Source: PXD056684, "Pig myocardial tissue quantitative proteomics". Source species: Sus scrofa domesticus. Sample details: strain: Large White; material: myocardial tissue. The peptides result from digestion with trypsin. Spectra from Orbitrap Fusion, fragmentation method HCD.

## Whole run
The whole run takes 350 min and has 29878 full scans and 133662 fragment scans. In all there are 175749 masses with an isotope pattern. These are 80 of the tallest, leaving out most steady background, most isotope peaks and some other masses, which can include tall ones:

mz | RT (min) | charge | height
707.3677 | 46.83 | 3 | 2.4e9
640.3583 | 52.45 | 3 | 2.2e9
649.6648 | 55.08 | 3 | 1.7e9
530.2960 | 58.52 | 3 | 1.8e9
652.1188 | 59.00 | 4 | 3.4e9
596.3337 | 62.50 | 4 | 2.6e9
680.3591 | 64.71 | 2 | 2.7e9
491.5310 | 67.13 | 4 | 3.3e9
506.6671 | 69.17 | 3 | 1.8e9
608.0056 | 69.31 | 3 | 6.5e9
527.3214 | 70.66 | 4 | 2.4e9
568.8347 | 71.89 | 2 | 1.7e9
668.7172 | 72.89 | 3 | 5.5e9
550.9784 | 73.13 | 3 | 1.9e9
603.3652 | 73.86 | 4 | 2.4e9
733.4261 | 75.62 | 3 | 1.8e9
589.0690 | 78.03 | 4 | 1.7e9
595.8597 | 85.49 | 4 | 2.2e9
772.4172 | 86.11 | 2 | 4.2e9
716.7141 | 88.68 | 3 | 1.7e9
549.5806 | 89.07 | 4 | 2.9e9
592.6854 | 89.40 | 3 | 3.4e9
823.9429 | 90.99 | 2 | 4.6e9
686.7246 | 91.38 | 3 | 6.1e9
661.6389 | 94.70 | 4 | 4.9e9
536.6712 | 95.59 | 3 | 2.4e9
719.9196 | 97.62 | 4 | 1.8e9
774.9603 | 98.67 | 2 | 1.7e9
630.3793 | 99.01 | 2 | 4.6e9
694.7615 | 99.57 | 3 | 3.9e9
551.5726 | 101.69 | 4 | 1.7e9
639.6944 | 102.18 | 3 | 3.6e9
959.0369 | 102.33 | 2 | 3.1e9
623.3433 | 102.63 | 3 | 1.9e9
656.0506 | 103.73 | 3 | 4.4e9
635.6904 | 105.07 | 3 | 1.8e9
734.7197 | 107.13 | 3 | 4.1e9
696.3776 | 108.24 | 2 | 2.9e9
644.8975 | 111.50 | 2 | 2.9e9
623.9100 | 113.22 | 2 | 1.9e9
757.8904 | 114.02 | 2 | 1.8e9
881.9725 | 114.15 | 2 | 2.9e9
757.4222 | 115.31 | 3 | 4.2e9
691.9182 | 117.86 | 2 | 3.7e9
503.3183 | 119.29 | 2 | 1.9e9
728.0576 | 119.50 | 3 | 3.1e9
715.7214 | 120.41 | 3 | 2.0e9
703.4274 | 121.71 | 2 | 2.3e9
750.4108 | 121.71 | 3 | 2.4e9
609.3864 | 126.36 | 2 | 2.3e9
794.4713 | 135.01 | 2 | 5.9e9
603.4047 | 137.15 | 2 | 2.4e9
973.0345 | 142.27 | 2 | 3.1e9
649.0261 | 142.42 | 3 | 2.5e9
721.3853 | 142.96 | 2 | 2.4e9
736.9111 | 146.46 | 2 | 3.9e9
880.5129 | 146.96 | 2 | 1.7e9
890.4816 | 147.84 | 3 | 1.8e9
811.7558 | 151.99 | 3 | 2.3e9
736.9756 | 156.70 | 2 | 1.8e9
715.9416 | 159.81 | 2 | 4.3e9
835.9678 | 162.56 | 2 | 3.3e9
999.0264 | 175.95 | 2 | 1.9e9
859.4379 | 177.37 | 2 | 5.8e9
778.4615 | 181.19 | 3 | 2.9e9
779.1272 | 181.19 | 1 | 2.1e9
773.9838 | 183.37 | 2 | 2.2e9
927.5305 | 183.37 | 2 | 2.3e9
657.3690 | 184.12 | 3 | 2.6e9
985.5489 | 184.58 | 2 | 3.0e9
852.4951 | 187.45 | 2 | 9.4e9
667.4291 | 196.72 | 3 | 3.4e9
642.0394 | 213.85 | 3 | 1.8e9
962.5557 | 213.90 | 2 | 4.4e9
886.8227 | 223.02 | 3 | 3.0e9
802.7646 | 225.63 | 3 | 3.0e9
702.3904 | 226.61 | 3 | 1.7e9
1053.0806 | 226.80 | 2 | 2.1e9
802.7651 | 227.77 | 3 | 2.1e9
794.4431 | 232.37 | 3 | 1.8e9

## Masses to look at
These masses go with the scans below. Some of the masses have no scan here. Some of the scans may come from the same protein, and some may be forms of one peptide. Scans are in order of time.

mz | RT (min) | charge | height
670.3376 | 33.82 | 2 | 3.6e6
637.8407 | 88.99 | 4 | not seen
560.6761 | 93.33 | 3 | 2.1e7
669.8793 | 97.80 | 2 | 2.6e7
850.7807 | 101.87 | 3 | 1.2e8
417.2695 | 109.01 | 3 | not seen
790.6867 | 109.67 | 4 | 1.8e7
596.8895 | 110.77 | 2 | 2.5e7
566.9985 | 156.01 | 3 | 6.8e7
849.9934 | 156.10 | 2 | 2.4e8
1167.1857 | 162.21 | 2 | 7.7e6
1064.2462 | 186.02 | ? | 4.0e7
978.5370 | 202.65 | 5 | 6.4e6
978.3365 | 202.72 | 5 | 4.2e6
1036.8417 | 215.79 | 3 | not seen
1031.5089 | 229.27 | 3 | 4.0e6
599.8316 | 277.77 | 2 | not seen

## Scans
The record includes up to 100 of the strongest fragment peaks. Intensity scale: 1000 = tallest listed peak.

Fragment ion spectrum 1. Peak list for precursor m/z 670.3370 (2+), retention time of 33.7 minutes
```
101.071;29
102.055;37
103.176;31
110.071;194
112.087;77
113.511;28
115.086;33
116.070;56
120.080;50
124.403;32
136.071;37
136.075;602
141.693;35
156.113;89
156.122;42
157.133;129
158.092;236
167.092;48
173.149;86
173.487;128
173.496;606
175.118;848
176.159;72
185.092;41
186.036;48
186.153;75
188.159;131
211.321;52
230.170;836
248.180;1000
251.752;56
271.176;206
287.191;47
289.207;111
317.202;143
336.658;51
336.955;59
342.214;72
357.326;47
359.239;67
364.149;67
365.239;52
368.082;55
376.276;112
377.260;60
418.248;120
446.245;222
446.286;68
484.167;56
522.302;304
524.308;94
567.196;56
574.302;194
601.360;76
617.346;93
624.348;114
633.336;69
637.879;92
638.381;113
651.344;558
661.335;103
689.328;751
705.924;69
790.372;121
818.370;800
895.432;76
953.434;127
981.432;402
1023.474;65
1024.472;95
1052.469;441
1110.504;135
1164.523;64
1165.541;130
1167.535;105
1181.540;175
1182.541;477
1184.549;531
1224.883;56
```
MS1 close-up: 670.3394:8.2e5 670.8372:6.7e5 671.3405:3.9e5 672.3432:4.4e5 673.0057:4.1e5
Interpretation: (+229.16)-SEQDEYALR (confident)
From: Trifunctional enzyme subunit beta, mitochondrial (HADHB, A0A8D1Q0S6)
Fragment annotation: 175.12 is y1; 359.24 is y3; 522.30 is y4; 651.34 is y5; 1023.47 is y8; 317.20 is b1; 446.25 is b2; 574.30 is b3; 689.33 is b4; 818.37 is b5; 981.43 is b6; 1052.47 is b7; 158.09 is y1-NH3; 271.18 is y2-NH3; 342.21 is y3-NH3; 633.34 is y5-H2O; 289.21 is a1; 418.25 is a2; 790.37 is a5; 953.43 is a6; 1024.47 is a7; 661.34 is prec-H2O++; 364.15 is int EYA; 101.07 is Imm-Q; 102.06 is Imm-E; 112.09 is Imm-R-NH3; 136.08 is Imm-Y; 230.17 is cleaved tag

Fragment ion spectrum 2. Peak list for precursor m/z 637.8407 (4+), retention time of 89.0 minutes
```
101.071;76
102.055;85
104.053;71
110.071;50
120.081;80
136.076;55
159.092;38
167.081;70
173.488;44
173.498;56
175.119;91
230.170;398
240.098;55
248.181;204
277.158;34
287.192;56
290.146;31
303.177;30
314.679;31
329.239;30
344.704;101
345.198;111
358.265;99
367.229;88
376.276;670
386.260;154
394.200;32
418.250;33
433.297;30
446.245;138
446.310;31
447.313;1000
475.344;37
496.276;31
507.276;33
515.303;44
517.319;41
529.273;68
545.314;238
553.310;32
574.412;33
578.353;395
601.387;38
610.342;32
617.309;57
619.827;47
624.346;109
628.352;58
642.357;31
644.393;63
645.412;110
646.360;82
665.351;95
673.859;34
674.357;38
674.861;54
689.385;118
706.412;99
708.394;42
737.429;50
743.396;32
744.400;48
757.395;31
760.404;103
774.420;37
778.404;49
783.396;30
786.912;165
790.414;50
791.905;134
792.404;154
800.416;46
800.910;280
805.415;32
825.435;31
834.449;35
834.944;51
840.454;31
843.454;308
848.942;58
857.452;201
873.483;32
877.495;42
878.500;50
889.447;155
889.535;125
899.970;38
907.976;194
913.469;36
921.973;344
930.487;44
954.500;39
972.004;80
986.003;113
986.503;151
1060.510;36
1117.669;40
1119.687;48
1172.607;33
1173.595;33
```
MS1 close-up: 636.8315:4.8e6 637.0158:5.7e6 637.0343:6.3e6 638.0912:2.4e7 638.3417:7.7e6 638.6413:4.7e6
Interpretation: (+229.16)-DTVTQDNGIRPSSLEQMAK(+229.16) (confident)
From: Trifunctional enzyme subunit beta, mitochondrial (HADHB, A0A8D1Q0S6)
Fragment annotation: 376.28 is y1; 447.31 is y2; 578.35 is y3; 706.41 is y4; 345.20 is b1; 446.25 is b2; 545.31 is b3; 646.36 is b4; 774.42 is b5; 889.45 is b6; 1060.51 is b8; 1173.60 is b9; 665.35 is b10++; 757.40 is b12++; 800.91 is b13++; 857.45 is b14++; 921.97 is b15++; 986.00 is b16++; 358.27 is y1-H2O; 689.39 is y4-NH3; 628.35 is b4-H2O; 791.91 is b13-H2O++; 792.40 is b13-NH3++; 848.94 is b14-NH3++; 418.25 is a2; 517.32 is a3; 101.07 is Imm-Q; 102.06 is Imm-E; 104.05 is Imm-M; 230.17 is cleaved tag; 986.50 is b16++ isotope

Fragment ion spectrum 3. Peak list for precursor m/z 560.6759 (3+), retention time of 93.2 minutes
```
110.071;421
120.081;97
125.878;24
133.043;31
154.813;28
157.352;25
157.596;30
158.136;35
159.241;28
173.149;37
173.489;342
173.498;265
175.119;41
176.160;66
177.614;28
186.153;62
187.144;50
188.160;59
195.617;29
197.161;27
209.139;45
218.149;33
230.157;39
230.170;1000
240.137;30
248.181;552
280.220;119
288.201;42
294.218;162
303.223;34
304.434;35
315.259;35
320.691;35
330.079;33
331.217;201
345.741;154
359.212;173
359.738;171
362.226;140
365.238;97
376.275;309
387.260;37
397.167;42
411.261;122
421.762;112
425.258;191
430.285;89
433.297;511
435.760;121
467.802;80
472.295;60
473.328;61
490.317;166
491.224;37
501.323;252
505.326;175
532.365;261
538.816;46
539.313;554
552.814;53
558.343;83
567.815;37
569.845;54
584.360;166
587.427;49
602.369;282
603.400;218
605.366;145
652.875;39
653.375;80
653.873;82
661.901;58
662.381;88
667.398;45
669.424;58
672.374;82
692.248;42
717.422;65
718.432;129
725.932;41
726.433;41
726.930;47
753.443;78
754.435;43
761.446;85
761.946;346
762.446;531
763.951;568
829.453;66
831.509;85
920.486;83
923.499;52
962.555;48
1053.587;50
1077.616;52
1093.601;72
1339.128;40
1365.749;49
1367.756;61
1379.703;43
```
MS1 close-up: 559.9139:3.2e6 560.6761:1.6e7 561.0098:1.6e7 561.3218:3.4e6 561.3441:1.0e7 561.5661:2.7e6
Interpretation: (+229.16)-K(+229.16)MMLDLNK(+229.16) (confident)
From: Trifunctional enzyme subunit beta, mitochondrial (HADHB, A0A8D1Q0S6)
Fragment annotation: 376.28 is y1; 490.32 is y2; 603.40 is y3; 718.43 is y4; 831.51 is y5; 962.56 is y6; 1093.60 is y7; 587.43 is b1; 294.22 is b1++; 359.74 is b2++; 425.26 is b3++; 1077.62 is b5; 539.31 is b5++; 652.88 is b7++; 230.17 is cleaved tag

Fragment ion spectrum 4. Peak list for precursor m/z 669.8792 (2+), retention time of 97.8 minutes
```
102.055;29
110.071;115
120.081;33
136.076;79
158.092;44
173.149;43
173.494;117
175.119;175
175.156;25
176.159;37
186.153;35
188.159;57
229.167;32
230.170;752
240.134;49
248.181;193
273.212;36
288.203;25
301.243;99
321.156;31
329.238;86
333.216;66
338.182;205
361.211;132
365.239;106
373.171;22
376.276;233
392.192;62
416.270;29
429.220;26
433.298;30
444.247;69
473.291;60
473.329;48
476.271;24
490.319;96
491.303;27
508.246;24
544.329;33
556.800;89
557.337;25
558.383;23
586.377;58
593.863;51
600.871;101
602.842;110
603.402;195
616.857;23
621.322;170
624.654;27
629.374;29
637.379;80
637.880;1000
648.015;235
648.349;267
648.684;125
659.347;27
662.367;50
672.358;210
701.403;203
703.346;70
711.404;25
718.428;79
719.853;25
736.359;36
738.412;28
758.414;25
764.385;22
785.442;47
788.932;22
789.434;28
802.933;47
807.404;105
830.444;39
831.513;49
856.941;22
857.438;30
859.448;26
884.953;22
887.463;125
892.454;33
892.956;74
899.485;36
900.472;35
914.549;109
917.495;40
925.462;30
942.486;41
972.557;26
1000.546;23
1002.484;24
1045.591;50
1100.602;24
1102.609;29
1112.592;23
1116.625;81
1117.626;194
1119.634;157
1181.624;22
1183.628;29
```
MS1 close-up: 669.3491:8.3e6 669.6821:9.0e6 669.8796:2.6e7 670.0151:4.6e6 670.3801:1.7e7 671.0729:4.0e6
Against scan 3, this peptide measures about 341.26 Da lighter. The peaks in common include scan 3's y1, y2, y3, y4 and y5. Shifted by that mass: scan 3's b5 to 736.36 (b4 here).
Interpretation: (+229.16)-MM(+15.99)LDLNK(+229.16) (confident)
From: Trifunctional enzyme subunit beta, mitochondrial (HADHB, A0A8D1Q0S6)
Fragment annotation: 376.28 is y1; 490.32 is y2; 603.40 is y3; 718.43 is y4; 831.51 is y5; 361.21 is b1; 508.25 is b2; 736.36 is b4; 473.29 is y2-NH3; 586.38 is y3-NH3; 701.40 is y4-NH3; 914.55 is y6-CH4SO; 444.25 is b2-CH4SO; 672.36 is b4-CH4SO; 785.44 is b5-CH4SO; 899.49 is b6-CH4SO; 333.22 is a1; 637.88 is prec-CH4SO++; 230.17 is cleaved tag

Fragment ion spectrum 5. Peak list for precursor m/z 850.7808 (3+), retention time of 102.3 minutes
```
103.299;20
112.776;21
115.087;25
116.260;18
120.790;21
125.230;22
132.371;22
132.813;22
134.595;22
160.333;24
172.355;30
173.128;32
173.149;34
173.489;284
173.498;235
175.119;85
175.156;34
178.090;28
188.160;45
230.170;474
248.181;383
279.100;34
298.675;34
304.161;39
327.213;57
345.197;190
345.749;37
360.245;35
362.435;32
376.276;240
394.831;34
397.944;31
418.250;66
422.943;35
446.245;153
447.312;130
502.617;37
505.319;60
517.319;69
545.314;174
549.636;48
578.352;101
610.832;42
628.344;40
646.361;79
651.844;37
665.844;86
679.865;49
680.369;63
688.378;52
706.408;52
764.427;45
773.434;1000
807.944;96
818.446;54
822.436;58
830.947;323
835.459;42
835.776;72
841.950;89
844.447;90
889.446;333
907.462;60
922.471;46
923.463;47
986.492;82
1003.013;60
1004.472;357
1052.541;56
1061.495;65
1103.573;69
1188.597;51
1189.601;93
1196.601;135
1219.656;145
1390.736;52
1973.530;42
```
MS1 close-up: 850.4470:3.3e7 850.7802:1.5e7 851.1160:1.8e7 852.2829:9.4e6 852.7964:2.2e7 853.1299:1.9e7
Interpretation: (+229.16)-DTVTQDN(+0.98)GIRPSSLEQMAK(+229.16) isolated at M+1 (fairly confident)
From: Trifunctional enzyme subunit beta, mitochondrial (HADHB, A0A8D1Q0S6)
Fragment annotation: 376.28 is y1; 447.31 is y2; 578.35 is y3; 706.41 is y4; 835.46 is y5; 1219.66 is y9; 688.38 is y10++; 773.43 is y12++; 830.95 is y13++; 1003.01 is y16++; 1052.54 is y17++; 345.20 is b1; 446.25 is b2; 545.31 is b3; 646.36 is b4; 889.45 is b6; 1004.47 is b7; 1061.50 is b8; 665.84 is b10++; 922.47 is b15++; 986.49 is b16++; 679.87 is y10-NH3++; 764.43 is y12-H2O++; 822.44 is y13-NH3++; 628.34 is b4-H2O; 418.25 is a2; 517.32 is a3; 844.45 is prec-H2O+++; 327.21 is int GIR; 230.17 is cleaved tag; 680.37 is y10-NH3++ isotope

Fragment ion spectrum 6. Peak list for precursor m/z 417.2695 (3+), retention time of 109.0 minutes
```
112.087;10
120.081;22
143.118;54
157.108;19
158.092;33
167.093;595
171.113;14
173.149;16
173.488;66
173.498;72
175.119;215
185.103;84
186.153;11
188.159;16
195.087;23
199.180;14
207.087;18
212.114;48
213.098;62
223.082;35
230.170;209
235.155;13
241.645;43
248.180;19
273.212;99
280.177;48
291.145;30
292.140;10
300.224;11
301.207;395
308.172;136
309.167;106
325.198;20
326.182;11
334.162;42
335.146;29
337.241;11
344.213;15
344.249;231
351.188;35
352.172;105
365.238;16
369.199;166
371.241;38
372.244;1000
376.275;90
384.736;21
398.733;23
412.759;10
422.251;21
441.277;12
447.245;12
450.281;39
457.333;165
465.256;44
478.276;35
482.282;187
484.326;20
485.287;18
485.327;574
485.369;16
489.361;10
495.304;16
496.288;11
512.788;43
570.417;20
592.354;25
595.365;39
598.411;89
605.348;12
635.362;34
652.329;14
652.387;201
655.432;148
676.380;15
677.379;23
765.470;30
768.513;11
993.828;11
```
Interpretation: (+229.16)-AALLGLLH(+57.02)R (fairly confident)
From: Trifunctional enzyme subunit beta, mitochondrial (HADHB, A0A8D1Q0S6)
Fragment annotation: 175.12 is y1; 369.20 is y2; 185.10 is y2++; 482.28 is y3; 241.65 is y3++; 595.37 is y4; 652.39 is y5; 765.47 is y6; 301.21 is b1; 372.24 is b2; 485.33 is b3; 598.41 is b4; 655.43 is b5; 768.51 is b6; 157.11 is y1-H2O; 158.09 is y1-NH3; 351.19 is y2-H2O; 352.17 is y2-NH3; 465.26 is y3-NH3; 635.36 is y5-NH3; 273.21 is a1; 344.25 is a2; 457.33 is a3; 570.42 is a4; 143.12 is int LG-CO; 171.11 is int LG; 280.18 is int LH(+57.02)-CO; 308.17 is int LH(+57.02); 478.28 is int GLLH(+57.02); 112.09 is Imm-R-NH3; 230.17 is cleaved tag

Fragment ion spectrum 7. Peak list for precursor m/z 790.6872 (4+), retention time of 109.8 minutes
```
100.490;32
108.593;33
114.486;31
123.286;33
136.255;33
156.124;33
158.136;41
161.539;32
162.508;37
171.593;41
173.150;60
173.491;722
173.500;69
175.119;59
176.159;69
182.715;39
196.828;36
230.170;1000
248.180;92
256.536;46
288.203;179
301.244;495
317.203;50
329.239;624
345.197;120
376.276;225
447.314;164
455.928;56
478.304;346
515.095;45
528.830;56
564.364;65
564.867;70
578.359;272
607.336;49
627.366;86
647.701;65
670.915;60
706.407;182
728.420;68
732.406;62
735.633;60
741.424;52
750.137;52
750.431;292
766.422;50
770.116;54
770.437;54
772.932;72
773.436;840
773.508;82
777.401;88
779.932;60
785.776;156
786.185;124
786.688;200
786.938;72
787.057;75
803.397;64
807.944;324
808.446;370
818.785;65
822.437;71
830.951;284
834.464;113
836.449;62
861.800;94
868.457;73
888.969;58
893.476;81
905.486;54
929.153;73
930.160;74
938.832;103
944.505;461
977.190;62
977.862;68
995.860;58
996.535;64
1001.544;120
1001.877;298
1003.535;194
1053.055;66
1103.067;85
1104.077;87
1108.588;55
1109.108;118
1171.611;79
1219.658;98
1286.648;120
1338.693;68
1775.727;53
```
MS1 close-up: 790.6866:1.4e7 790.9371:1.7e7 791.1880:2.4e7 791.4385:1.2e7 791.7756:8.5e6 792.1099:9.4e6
Relative to scan 2, the neutral mass is about 611.39 Da heavier. Recurring here: that scan's y1, y2, y3 and y4.
Interpretation: (+229.16)-VPGK(+229.16)DTVTQDN(+0.98)GIRPSSLEQMAK(+229.16) (confident)
From: Trifunctional enzyme subunit beta, mitochondrial (HADHB, A0A8D1Q0S6)
Fragment annotation: 376.28 is y1; 447.31 is y2; 578.36 is y3; 706.41 is y4; 1219.66 is y9; 773.44 is y12++; 830.95 is y13++; 1103.07 is y18++; 944.51 is y22+++; 329.24 is b1; 478.30 is b5++; 528.83 is b6++; 750.43 is b10++; 807.94 is b11++; 836.45 is b12++; 647.70 is b14+++; 818.79 is b19+++; 345.20 is y4-NH3++; 822.44 is y13-NH3++; 741.42 is b10-H2O++; 301.24 is a1; 786.19 is prec-H2O++++; 627.37 is int PGK(+229.16)D; 728.42 is int PGK(+229.16)DT; 230.17 is cleaved tag; 808.45 is b11++ isotope

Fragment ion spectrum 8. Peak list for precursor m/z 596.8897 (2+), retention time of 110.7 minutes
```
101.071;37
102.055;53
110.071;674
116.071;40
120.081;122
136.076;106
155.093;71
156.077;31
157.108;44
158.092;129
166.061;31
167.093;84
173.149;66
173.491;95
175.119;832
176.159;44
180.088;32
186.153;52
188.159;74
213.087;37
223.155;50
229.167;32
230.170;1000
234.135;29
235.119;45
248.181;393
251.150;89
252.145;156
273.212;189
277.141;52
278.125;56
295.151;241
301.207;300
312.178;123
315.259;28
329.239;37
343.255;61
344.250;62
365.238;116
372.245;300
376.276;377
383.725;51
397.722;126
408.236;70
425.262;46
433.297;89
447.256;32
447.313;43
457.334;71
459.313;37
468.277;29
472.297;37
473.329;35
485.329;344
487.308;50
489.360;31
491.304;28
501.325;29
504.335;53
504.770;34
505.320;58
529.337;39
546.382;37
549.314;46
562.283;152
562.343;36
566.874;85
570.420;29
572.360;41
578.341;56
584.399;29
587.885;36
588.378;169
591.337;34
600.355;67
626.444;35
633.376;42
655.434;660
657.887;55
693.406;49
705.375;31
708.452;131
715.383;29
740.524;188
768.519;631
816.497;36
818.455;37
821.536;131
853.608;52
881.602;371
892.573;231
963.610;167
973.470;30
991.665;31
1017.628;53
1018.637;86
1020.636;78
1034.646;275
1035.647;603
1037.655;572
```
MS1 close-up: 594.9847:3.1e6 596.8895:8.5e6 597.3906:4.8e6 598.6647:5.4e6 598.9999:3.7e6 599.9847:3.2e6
Against scan 6, this peptide measures about 57.02 Da lighter. Recurring here: that scan's b1, b2, b3, b5, b6 and y1. Moved by the same mass: that scan's y2 to 312.18, y3 to 425.26, y6 to 708.45.
Interpretation: (+229.16)-AALLGLLHR (confident)
From: Trifunctional enzyme subunit beta, mitochondrial (HADHB, A0A8D1Q0S6)
Fragment annotation: 175.12 is y1; 312.18 is y2; 425.26 is y3; 708.45 is y6; 821.54 is y7; 892.57 is y8; 301.21 is b1; 372.25 is b2; 485.33 is b3; 655.43 is b5; 768.52 is b6; 881.60 is b7; 157.11 is y1-H2O; 158.09 is y1-NH3; 295.15 is y2-NH3; 408.24 is y3-NH3; 578.34 is y5-NH3; 273.21 is a1; 344.25 is a2; 457.33 is a3; 740.52 is a6; 853.61 is a7; 587.89 is prec-H2O++; 588.38 is prec-NH3++; 223.16 is int LH-CO; 251.15 is int LH; 110.07 is Imm-H; 230.17 is cleaved tag

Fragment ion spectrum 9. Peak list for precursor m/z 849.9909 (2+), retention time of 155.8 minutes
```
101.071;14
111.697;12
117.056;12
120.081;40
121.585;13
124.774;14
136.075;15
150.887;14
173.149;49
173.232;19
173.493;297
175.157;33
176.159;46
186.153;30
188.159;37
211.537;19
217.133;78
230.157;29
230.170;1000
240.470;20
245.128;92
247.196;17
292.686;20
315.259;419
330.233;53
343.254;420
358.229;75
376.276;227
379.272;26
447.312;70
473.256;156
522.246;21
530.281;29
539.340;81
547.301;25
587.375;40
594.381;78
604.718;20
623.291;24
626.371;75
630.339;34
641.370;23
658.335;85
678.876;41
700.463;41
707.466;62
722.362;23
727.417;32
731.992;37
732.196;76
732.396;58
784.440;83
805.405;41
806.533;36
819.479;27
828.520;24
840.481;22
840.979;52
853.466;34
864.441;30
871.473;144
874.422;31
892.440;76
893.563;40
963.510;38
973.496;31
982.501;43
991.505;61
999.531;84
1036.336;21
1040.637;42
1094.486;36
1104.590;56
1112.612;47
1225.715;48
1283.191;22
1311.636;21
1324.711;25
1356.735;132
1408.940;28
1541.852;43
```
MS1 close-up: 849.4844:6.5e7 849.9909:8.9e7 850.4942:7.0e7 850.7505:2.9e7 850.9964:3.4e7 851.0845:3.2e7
Interpretation: (+229.16)-IPFLQSGTSYK(+229.16) (confident)
From: Trifunctional enzyme subunit beta, mitochondrial (HADHB, A0A8D1Q0S6)
Fragment annotation: 376.28 is y1; 539.34 is y2; 626.37 is y3; 727.42 is y4; 784.44 is y5; 871.47 is y6; 999.53 is y7; 1112.61 is y8; 630.34 is y9++; 1356.74 is y10; 678.88 is y10++; 343.25 is b1; 587.38 is b3; 700.46 is b4; 828.52 is b5; 853.47 is y6-H2O; 982.50 is y7-NH3; 315.26 is a1; 101.07 is Imm-Q; 120.08 is Imm-F; 136.08 is Imm-Y; 230.17 is cleaved tag
Further peaks fit a co-eluting peptide: (+229.16)-QDGQFSVLFAK(+229.16) (2+), giving 447.31 is y2; 473.26 is b2; 530.28 is b3; 594.38 is y3; 658.34 is b4; 707.47 is y4; 805.41 is b5; 806.53 is y5; 892.44 is b6; 893.56 is y6; 991.51 is b7; 1040.64 is y7; 1104.59 is b8; 1225.72 is y9

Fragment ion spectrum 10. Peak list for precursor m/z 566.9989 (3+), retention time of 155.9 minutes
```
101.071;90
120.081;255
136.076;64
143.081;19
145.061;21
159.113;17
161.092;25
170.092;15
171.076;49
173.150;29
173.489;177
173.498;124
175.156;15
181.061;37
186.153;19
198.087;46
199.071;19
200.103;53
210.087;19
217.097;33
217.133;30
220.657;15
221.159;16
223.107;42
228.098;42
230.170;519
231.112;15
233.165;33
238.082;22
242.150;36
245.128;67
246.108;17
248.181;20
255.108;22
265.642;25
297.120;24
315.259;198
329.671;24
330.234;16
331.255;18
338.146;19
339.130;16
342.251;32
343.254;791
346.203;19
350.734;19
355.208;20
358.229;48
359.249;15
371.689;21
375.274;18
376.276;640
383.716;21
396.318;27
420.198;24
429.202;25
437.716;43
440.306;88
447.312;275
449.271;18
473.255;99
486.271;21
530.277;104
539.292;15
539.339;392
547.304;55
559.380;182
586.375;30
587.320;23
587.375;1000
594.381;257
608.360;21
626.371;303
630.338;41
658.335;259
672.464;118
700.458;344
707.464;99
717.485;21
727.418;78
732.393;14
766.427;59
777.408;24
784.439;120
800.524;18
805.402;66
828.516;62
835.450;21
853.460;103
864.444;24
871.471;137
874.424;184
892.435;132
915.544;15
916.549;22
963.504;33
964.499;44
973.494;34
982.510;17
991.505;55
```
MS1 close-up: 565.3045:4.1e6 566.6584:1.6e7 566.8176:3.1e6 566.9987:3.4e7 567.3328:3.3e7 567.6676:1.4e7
Same neutral mass as scan 9, at another charge and at about the same time. Recurring here: scan 9's b4, b5, y1, y2, y3, y4, y5 and y6.
Interpretation: (+229.16)-IPFLQSGTSYK(+229.16) (confident)
From: Trifunctional enzyme subunit beta, mitochondrial (HADHB, A0A8D1Q0S6)
Fragment annotation: 376.28 is y1; 539.34 is y2; 626.37 is y3; 727.42 is y4; 784.44 is y5; 871.47 is y6; 343.25 is b1; 440.31 is b2; 587.38 is b3; 700.46 is b4; 828.52 is b5; 915.54 is b6; 359.25 is y1-NH3; 608.36 is y3-H2O; 355.21 is y4-H2O++; 766.43 is y5-H2O; 383.72 is y5-H2O++; 853.46 is y6-H2O; 982.51 is y7-NH3; 315.26 is a1; 559.38 is a3; 672.46 is a4; 800.52 is a5; 145.06 is int SG; 217.13 is int PF-CO; 228.10 is int SGT-H2O; 242.15 is int LQ; 245.13 is int PF; 246.11 is int SGT; 486.27 is int PFLQ; 101.07 is Imm-Q; 120.08 is Imm-F; 136.08 is Imm-Y; 230.17 is cleaved tag
Further peaks fit a co-eluting peptide: (+229.16)-QDGQFSVLFAK(+229.16) (3+), giving 447.31 is y2; 473.26 is b2; 530.28 is b3; 594.38 is y3; 658.34 is b4; 707.46 is y4; 805.40 is b5; 892.44 is b6; 991.51 is b7

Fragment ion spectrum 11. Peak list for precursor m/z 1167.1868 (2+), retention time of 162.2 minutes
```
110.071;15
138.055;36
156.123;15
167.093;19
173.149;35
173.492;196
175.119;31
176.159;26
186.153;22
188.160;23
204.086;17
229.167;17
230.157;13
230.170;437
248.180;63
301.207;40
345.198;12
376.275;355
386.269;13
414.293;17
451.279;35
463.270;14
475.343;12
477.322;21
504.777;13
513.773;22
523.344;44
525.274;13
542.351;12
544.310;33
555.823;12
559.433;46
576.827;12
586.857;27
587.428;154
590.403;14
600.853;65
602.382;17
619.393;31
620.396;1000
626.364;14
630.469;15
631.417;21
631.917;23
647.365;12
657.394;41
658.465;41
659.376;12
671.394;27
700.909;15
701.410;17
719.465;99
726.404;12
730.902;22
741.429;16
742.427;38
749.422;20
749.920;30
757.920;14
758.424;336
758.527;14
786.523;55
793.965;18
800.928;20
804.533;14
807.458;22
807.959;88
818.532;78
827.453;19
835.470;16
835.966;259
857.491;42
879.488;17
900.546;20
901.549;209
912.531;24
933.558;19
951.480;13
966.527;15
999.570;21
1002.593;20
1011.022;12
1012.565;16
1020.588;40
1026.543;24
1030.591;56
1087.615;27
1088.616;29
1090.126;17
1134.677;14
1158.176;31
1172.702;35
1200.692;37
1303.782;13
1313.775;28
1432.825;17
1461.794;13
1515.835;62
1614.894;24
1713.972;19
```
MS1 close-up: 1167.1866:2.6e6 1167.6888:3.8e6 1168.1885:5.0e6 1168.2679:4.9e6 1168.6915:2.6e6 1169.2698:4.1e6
Interpretation: (+229.16)-K(+229.16)AQDEGLLSDVVPFK(+229.16) (confident)
From: Trifunctional enzyme subunit beta, mitochondrial (HADHB, A0A8D1Q0S6)
Fragment annotation: 376.28 is y1; 523.34 is y2; 620.40 is y3; 719.47 is y4; 818.53 is y5; 933.56 is y6; 1020.59 is y7; 1303.78 is y10; 1432.83 is y11; 587.43 is b1; 658.47 is b2; 786.52 is b3; 901.55 is b4; 1030.59 is b5; 1087.62 is b6; 1200.69 is b7; 600.85 is b7++; 1313.78 is b8; 657.39 is b8++; 700.91 is b9++; 1515.84 is b10; 758.42 is b10++; 1614.89 is b11; 807.96 is b11++; 1713.97 is b12; 857.49 is b12++; 602.38 is y3-H2O; 749.42 is b10-H2O++; 559.43 is a1; 630.47 is a2; 758.53 is a3; 1002.59 is a5; 1172.70 is a7; 1158.18 is prec-H2O++; 230.17 is cleaved tag; 701.41 is b9++ isotope; 749.92 is b10-H2O++ isotope; 1088.62 is b6 isotope

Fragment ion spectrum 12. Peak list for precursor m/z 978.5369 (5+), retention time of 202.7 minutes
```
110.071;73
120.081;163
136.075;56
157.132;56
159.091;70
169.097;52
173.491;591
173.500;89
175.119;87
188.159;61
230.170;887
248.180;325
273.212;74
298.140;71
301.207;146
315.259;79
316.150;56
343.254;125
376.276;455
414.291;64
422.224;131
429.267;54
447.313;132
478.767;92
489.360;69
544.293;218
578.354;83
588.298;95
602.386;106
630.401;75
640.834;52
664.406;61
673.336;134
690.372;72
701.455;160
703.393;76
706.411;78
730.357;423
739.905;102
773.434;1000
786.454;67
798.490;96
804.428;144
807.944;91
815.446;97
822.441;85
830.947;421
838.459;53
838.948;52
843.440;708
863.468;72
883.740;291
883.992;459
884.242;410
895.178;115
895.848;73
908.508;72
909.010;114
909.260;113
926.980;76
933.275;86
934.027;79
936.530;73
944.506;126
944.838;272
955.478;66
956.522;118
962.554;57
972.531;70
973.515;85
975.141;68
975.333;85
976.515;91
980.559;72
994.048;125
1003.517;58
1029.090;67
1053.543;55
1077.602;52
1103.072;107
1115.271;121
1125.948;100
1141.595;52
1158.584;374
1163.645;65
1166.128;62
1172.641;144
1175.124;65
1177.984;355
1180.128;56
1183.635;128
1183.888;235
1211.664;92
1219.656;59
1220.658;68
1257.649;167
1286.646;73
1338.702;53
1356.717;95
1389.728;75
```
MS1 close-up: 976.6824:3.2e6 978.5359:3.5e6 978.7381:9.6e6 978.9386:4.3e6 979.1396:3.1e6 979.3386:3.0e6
Interpretation: (+229.16)-AQDEGLLSDVVPFK(+229.16)VPGK(+229.16)DTVTQDN(+0.98)GIRPSSLEQMAK(+229.16) isolated at M+1 (fairly confident)
From: Trifunctional enzyme subunit beta, mitochondrial (HADHB, A0A8D1Q0S6)
Fragment annotation: 376.28 is y1; 447.31 is y2; 578.35 is y3; 706.41 is y4; 1219.66 is y9; 773.43 is y12++; 830.95 is y13++; 1103.07 is y18++; 944.51 is y22+++; 1177.98 is y26+++; 301.21 is b1; 429.27 is b2; 544.29 is b3; 673.34 is b4; 730.36 is b5; 843.44 is b6; 956.52 is b7; 1158.58 is b9; 1257.65 is b10; 1356.72 is b11; 1029.09 is b15++; 895.18 is b19+++; 822.44 is y13-NH3++; 1338.70 is b11-H2O; 273.21 is a1; 815.45 is a6; 298.14 is int LSD-H2O; 316.15 is int LSD; 602.39 is int PFK(+229.16); 701.46 is int VPFK(+229.16); 120.08 is Imm-F; 230.17 is cleaved tag; 944.84 is y22+++ isotope; 1220.66 is y9 isotope

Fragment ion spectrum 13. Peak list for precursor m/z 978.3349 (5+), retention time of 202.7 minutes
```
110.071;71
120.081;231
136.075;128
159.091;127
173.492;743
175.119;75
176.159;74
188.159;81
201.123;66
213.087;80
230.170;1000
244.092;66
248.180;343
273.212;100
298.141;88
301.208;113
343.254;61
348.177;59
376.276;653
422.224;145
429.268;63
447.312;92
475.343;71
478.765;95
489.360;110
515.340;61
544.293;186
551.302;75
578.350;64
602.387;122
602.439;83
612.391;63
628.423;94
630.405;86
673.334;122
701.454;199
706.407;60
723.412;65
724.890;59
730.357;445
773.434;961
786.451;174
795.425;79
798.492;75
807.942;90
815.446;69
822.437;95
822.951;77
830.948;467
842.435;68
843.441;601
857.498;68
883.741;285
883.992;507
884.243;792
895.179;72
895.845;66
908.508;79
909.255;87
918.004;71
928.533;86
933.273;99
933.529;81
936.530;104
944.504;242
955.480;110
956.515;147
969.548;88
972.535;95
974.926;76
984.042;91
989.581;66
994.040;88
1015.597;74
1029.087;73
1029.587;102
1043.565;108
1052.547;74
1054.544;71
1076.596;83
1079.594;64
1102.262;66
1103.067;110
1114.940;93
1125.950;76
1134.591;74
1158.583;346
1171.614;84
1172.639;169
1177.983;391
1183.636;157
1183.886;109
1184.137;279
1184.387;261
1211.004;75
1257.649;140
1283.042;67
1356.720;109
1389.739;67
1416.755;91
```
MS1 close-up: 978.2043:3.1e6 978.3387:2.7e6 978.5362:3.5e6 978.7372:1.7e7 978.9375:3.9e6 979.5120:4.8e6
Relative to scan 7, this peptide measures about 1727.92 Da heavier. Recurring here: that scan's y1, y2, y3, y4, y12++, y13++, y18++ and y22+++.
Interpretation: (+229.16)-AQDEGLLSDVVPFK(+229.16)VPGK(+229.16)DTVTQDN(+0.98)GIRPSSLEQMAK(+229.16) (fairly confident)
From: Trifunctional enzyme subunit beta, mitochondrial (HADHB, A0A8D1Q0S6)
Fragment annotation: 376.28 is y1; 447.31 is y2; 578.35 is y3; 706.41 is y4; 773.43 is y12++; 830.95 is y13++; 1052.55 is y17++; 1103.07 is y18++; 944.50 is y22+++; 1177.98 is y26+++; 1211.00 is y27+++; 301.21 is b1; 429.27 is b2; 544.29 is b3; 673.33 is b4; 730.36 is b5; 843.44 is b6; 1043.57 is b8; 1158.58 is b9; 1257.65 is b10; 1356.72 is b11; 1029.09 is b15++; 895.18 is b19+++; 1076.60 is b24+++; 1114.94 is b25+++; 822.44 is y13-NH3++; 273.21 is a1; 815.45 is a6; 974.93 is prec-NH3^5; 602.39 is int PFK(+229.16); 701.45 is int VPFK(+229.16); 120.08 is Imm-F; 230.17 is cleaved tag; 1029.59 is b15++ isotope

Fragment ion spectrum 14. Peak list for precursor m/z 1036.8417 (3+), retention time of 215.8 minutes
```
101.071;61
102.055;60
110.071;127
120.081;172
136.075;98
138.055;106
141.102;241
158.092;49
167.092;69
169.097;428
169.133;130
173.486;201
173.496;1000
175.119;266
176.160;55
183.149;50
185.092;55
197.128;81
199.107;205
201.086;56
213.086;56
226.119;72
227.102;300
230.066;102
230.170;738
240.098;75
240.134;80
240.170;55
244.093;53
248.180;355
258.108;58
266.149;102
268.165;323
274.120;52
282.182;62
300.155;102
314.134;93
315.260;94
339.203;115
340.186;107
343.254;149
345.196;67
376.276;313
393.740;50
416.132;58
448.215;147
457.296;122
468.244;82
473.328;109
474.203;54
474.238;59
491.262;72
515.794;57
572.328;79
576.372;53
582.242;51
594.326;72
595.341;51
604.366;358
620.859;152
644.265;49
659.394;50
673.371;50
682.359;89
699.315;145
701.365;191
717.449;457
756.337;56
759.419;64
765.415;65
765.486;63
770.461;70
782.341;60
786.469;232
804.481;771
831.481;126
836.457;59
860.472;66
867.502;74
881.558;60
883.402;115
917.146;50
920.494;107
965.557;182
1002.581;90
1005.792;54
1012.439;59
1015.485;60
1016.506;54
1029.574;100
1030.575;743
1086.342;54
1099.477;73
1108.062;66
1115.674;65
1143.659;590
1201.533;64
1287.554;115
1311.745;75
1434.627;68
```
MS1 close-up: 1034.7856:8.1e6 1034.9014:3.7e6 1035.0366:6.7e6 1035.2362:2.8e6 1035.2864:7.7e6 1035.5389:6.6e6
Interpretation: (+229.16)-LNFLSPELPAVAEFSTSETM(+15.99)GH(+57.02)SADR (leaning)
From: Trifunctional enzyme subunit beta, mitochondrial (HADHB, A0A8D1Q0S6), if the peptide is right
Fragment annotation: 175.12 is y1; 448.22 is y4; 699.32 is y6; 474.20 is y8++; 582.24 is y10++; 343.25 is b1; 457.30 is b2; 604.37 is b3; 717.45 is b4; 804.48 is b5; 1030.58 is b7; 1143.66 is b8; 1311.75 is b10; 158.09 is y1-NH3; 883.40 is y8-CH4SO; 1012.44 is y9-CH4SO; 1099.48 is y10-CH4SO; 1287.55 is y12-CH4SO; 1434.63 is y13-CH4SO; 786.47 is b5-H2O; 315.26 is a1; 576.37 is a3; 1002.58 is a7; 268.17 is int PAV; 282.18 is int LPA; 300.16 is int VAE; 314.13 is int SPE; 339.20 is int PAVA; 340.19 is int PEL; 468.24 is int PAVAE; 102.06 is Imm-E; 110.07 is Imm-H; 120.08 is Imm-F; 230.17 is cleaved tag

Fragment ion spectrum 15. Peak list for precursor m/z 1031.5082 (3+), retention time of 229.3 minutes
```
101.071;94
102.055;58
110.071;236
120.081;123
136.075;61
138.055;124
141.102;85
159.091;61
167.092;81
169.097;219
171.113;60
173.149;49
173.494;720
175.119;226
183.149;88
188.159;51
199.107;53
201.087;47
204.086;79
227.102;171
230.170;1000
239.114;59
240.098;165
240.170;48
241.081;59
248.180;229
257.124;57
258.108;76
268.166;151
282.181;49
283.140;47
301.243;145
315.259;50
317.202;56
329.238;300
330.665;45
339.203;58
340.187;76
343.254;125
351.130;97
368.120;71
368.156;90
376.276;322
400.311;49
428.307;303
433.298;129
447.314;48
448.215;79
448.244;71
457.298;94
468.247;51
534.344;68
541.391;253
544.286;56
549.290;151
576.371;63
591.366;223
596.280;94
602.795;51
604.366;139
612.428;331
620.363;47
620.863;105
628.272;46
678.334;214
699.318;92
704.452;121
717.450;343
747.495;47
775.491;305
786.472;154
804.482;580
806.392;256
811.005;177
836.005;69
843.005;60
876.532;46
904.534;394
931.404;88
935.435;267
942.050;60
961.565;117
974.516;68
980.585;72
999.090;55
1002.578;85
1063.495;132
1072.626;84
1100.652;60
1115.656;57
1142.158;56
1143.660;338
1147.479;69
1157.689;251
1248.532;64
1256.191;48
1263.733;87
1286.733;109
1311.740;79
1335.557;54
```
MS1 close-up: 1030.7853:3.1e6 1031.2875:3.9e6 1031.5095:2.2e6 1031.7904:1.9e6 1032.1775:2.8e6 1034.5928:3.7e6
Interpretation: (+229.16)-LNFLSPELPAVAEFSTSETMGH(+57.02)SADR (leaning)
From: Trifunctional enzyme subunit beta, mitochondrial (HADHB, A0A8D1Q0S6), if the peptide is right
Fragment annotation: 175.12 is y1; 448.22 is y4; 699.32 is y6; 931.40 is y8; 1147.48 is y10; 1248.53 is y11; 1335.56 is y12; 343.25 is b1; 457.30 is b2; 604.37 is b3; 717.45 is b4; 804.48 is b5; 1143.66 is b8; 1311.74 is b10; 786.47 is b5-H2O; 315.26 is a1; 576.37 is a3; 268.17 is int PAV; 282.18 is int LPA; 339.20 is int PAVA; 340.19 is int PEL; 468.25 is int PAVAE; 102.06 is Imm-E; 110.07 is Imm-H; 120.08 is Imm-F; 230.17 is cleaved tag

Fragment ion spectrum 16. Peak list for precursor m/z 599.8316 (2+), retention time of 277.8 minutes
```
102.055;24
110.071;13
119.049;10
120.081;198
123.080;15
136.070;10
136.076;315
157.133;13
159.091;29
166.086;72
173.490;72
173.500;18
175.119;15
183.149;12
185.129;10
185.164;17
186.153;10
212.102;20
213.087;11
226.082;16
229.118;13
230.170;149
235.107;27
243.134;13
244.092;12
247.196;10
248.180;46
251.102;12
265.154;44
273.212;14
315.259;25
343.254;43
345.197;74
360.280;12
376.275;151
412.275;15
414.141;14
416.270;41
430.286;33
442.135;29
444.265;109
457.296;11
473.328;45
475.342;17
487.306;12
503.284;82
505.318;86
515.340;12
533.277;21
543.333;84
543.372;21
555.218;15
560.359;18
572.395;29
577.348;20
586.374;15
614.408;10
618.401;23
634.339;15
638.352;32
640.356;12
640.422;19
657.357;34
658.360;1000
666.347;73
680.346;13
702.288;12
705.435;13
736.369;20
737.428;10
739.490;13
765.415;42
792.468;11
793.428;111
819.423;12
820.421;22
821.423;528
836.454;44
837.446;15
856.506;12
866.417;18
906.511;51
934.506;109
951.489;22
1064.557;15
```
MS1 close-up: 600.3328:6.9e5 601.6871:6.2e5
Interpretation: (+229.16)-DVVDYLVF (confident)
From: Trifunctional enzyme subunit beta, mitochondrial (HADHB, A0A8D1Q0S6)
Fragment annotation: 166.09 is y1; 265.15 is y2; 345.20 is b1; 444.27 is b2; 543.33 is b3; 658.36 is b4; 821.42 is b5; 934.51 is b6; 836.45 is y7-H2O; 640.36 is b4-H2O; 416.27 is a2; 515.34 is a3; 793.43 is a5; 906.51 is a6; 120.08 is Imm-F; 136.08 is Imm-Y; 230.17 is cleaved tag

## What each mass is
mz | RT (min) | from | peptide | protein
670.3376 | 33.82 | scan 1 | (+229.16)-SEQDEYALR | HADHB
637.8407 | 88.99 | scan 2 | (+229.16)-DTVTQDNGIRPSSLEQMAK(+229.16) | HADHB
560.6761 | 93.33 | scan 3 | (+229.16)-K(+229.16)MMLDLNK(+229.16) | HADHB
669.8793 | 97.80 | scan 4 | (+229.16)-MM(+15.99)LDLNK(+229.16) | HADHB
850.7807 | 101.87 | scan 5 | (+229.16)-DTVTQDN(+0.98)GIRPSSLEQMAK(+229.16) isolated at M+1 | HADHB
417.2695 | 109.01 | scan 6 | (+229.16)-AALLGLLH(+57.02)R | HADHB
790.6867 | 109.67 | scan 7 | (+229.16)-VPGK(+229.16)DTVTQDN(+0.98)GIRPSSLEQMAK(+229.16) | HADHB
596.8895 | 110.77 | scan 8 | (+229.16)-AALLGLLHR | HADHB
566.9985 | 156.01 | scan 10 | (+229.16)-IPFLQSGTSYK(+229.16) | HADHB
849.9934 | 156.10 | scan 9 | (+229.16)-IPFLQSGTSYK(+229.16) | HADHB
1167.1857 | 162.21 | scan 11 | (+229.16)-K(+229.16)AQDEGLLSDVVPFK(+229.16) | HADHB
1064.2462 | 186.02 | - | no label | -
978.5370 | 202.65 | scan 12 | (+229.16)-AQDEGLLSDVVPFK(+229.16)VPGK(+229.16)DTVTQDN(+0.98)GIRPSSLEQMAK(+229.16) isolated at M+1 | HADHB
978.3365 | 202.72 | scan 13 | (+229.16)-AQDEGLLSDVVPFK(+229.16)VPGK(+229.16)DTVTQDN(+0.98)GIRPSSLEQMAK(+229.16) | HADHB
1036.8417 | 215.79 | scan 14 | (+229.16)-LNFLSPELPAVAEFSTSETM(+15.99)GH(+57.02)SADR (uncertain) | HADHB, if the peptide is right
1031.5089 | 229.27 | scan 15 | (+229.16)-LNFLSPELPAVAEFSTSETMGH(+57.02)SADR (uncertain) | HADHB, if the peptide is right
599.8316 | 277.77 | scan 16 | (+229.16)-DVVDYLVF | HADHB

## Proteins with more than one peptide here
- Scans 1, 2, 3, 4, 5, 6, 7, 8, 9, 10, 11, 12, 13 and 16: 10 peptides of Trifunctional enzyme subunit beta, mitochondrial (HADHB, A0A8D1Q0S6). These scans cover residues 46-56, 66-74, 80-87, 165-172, 223-231 and 238-275 of its 458 residues. Scans 14 and 15 may belong here too.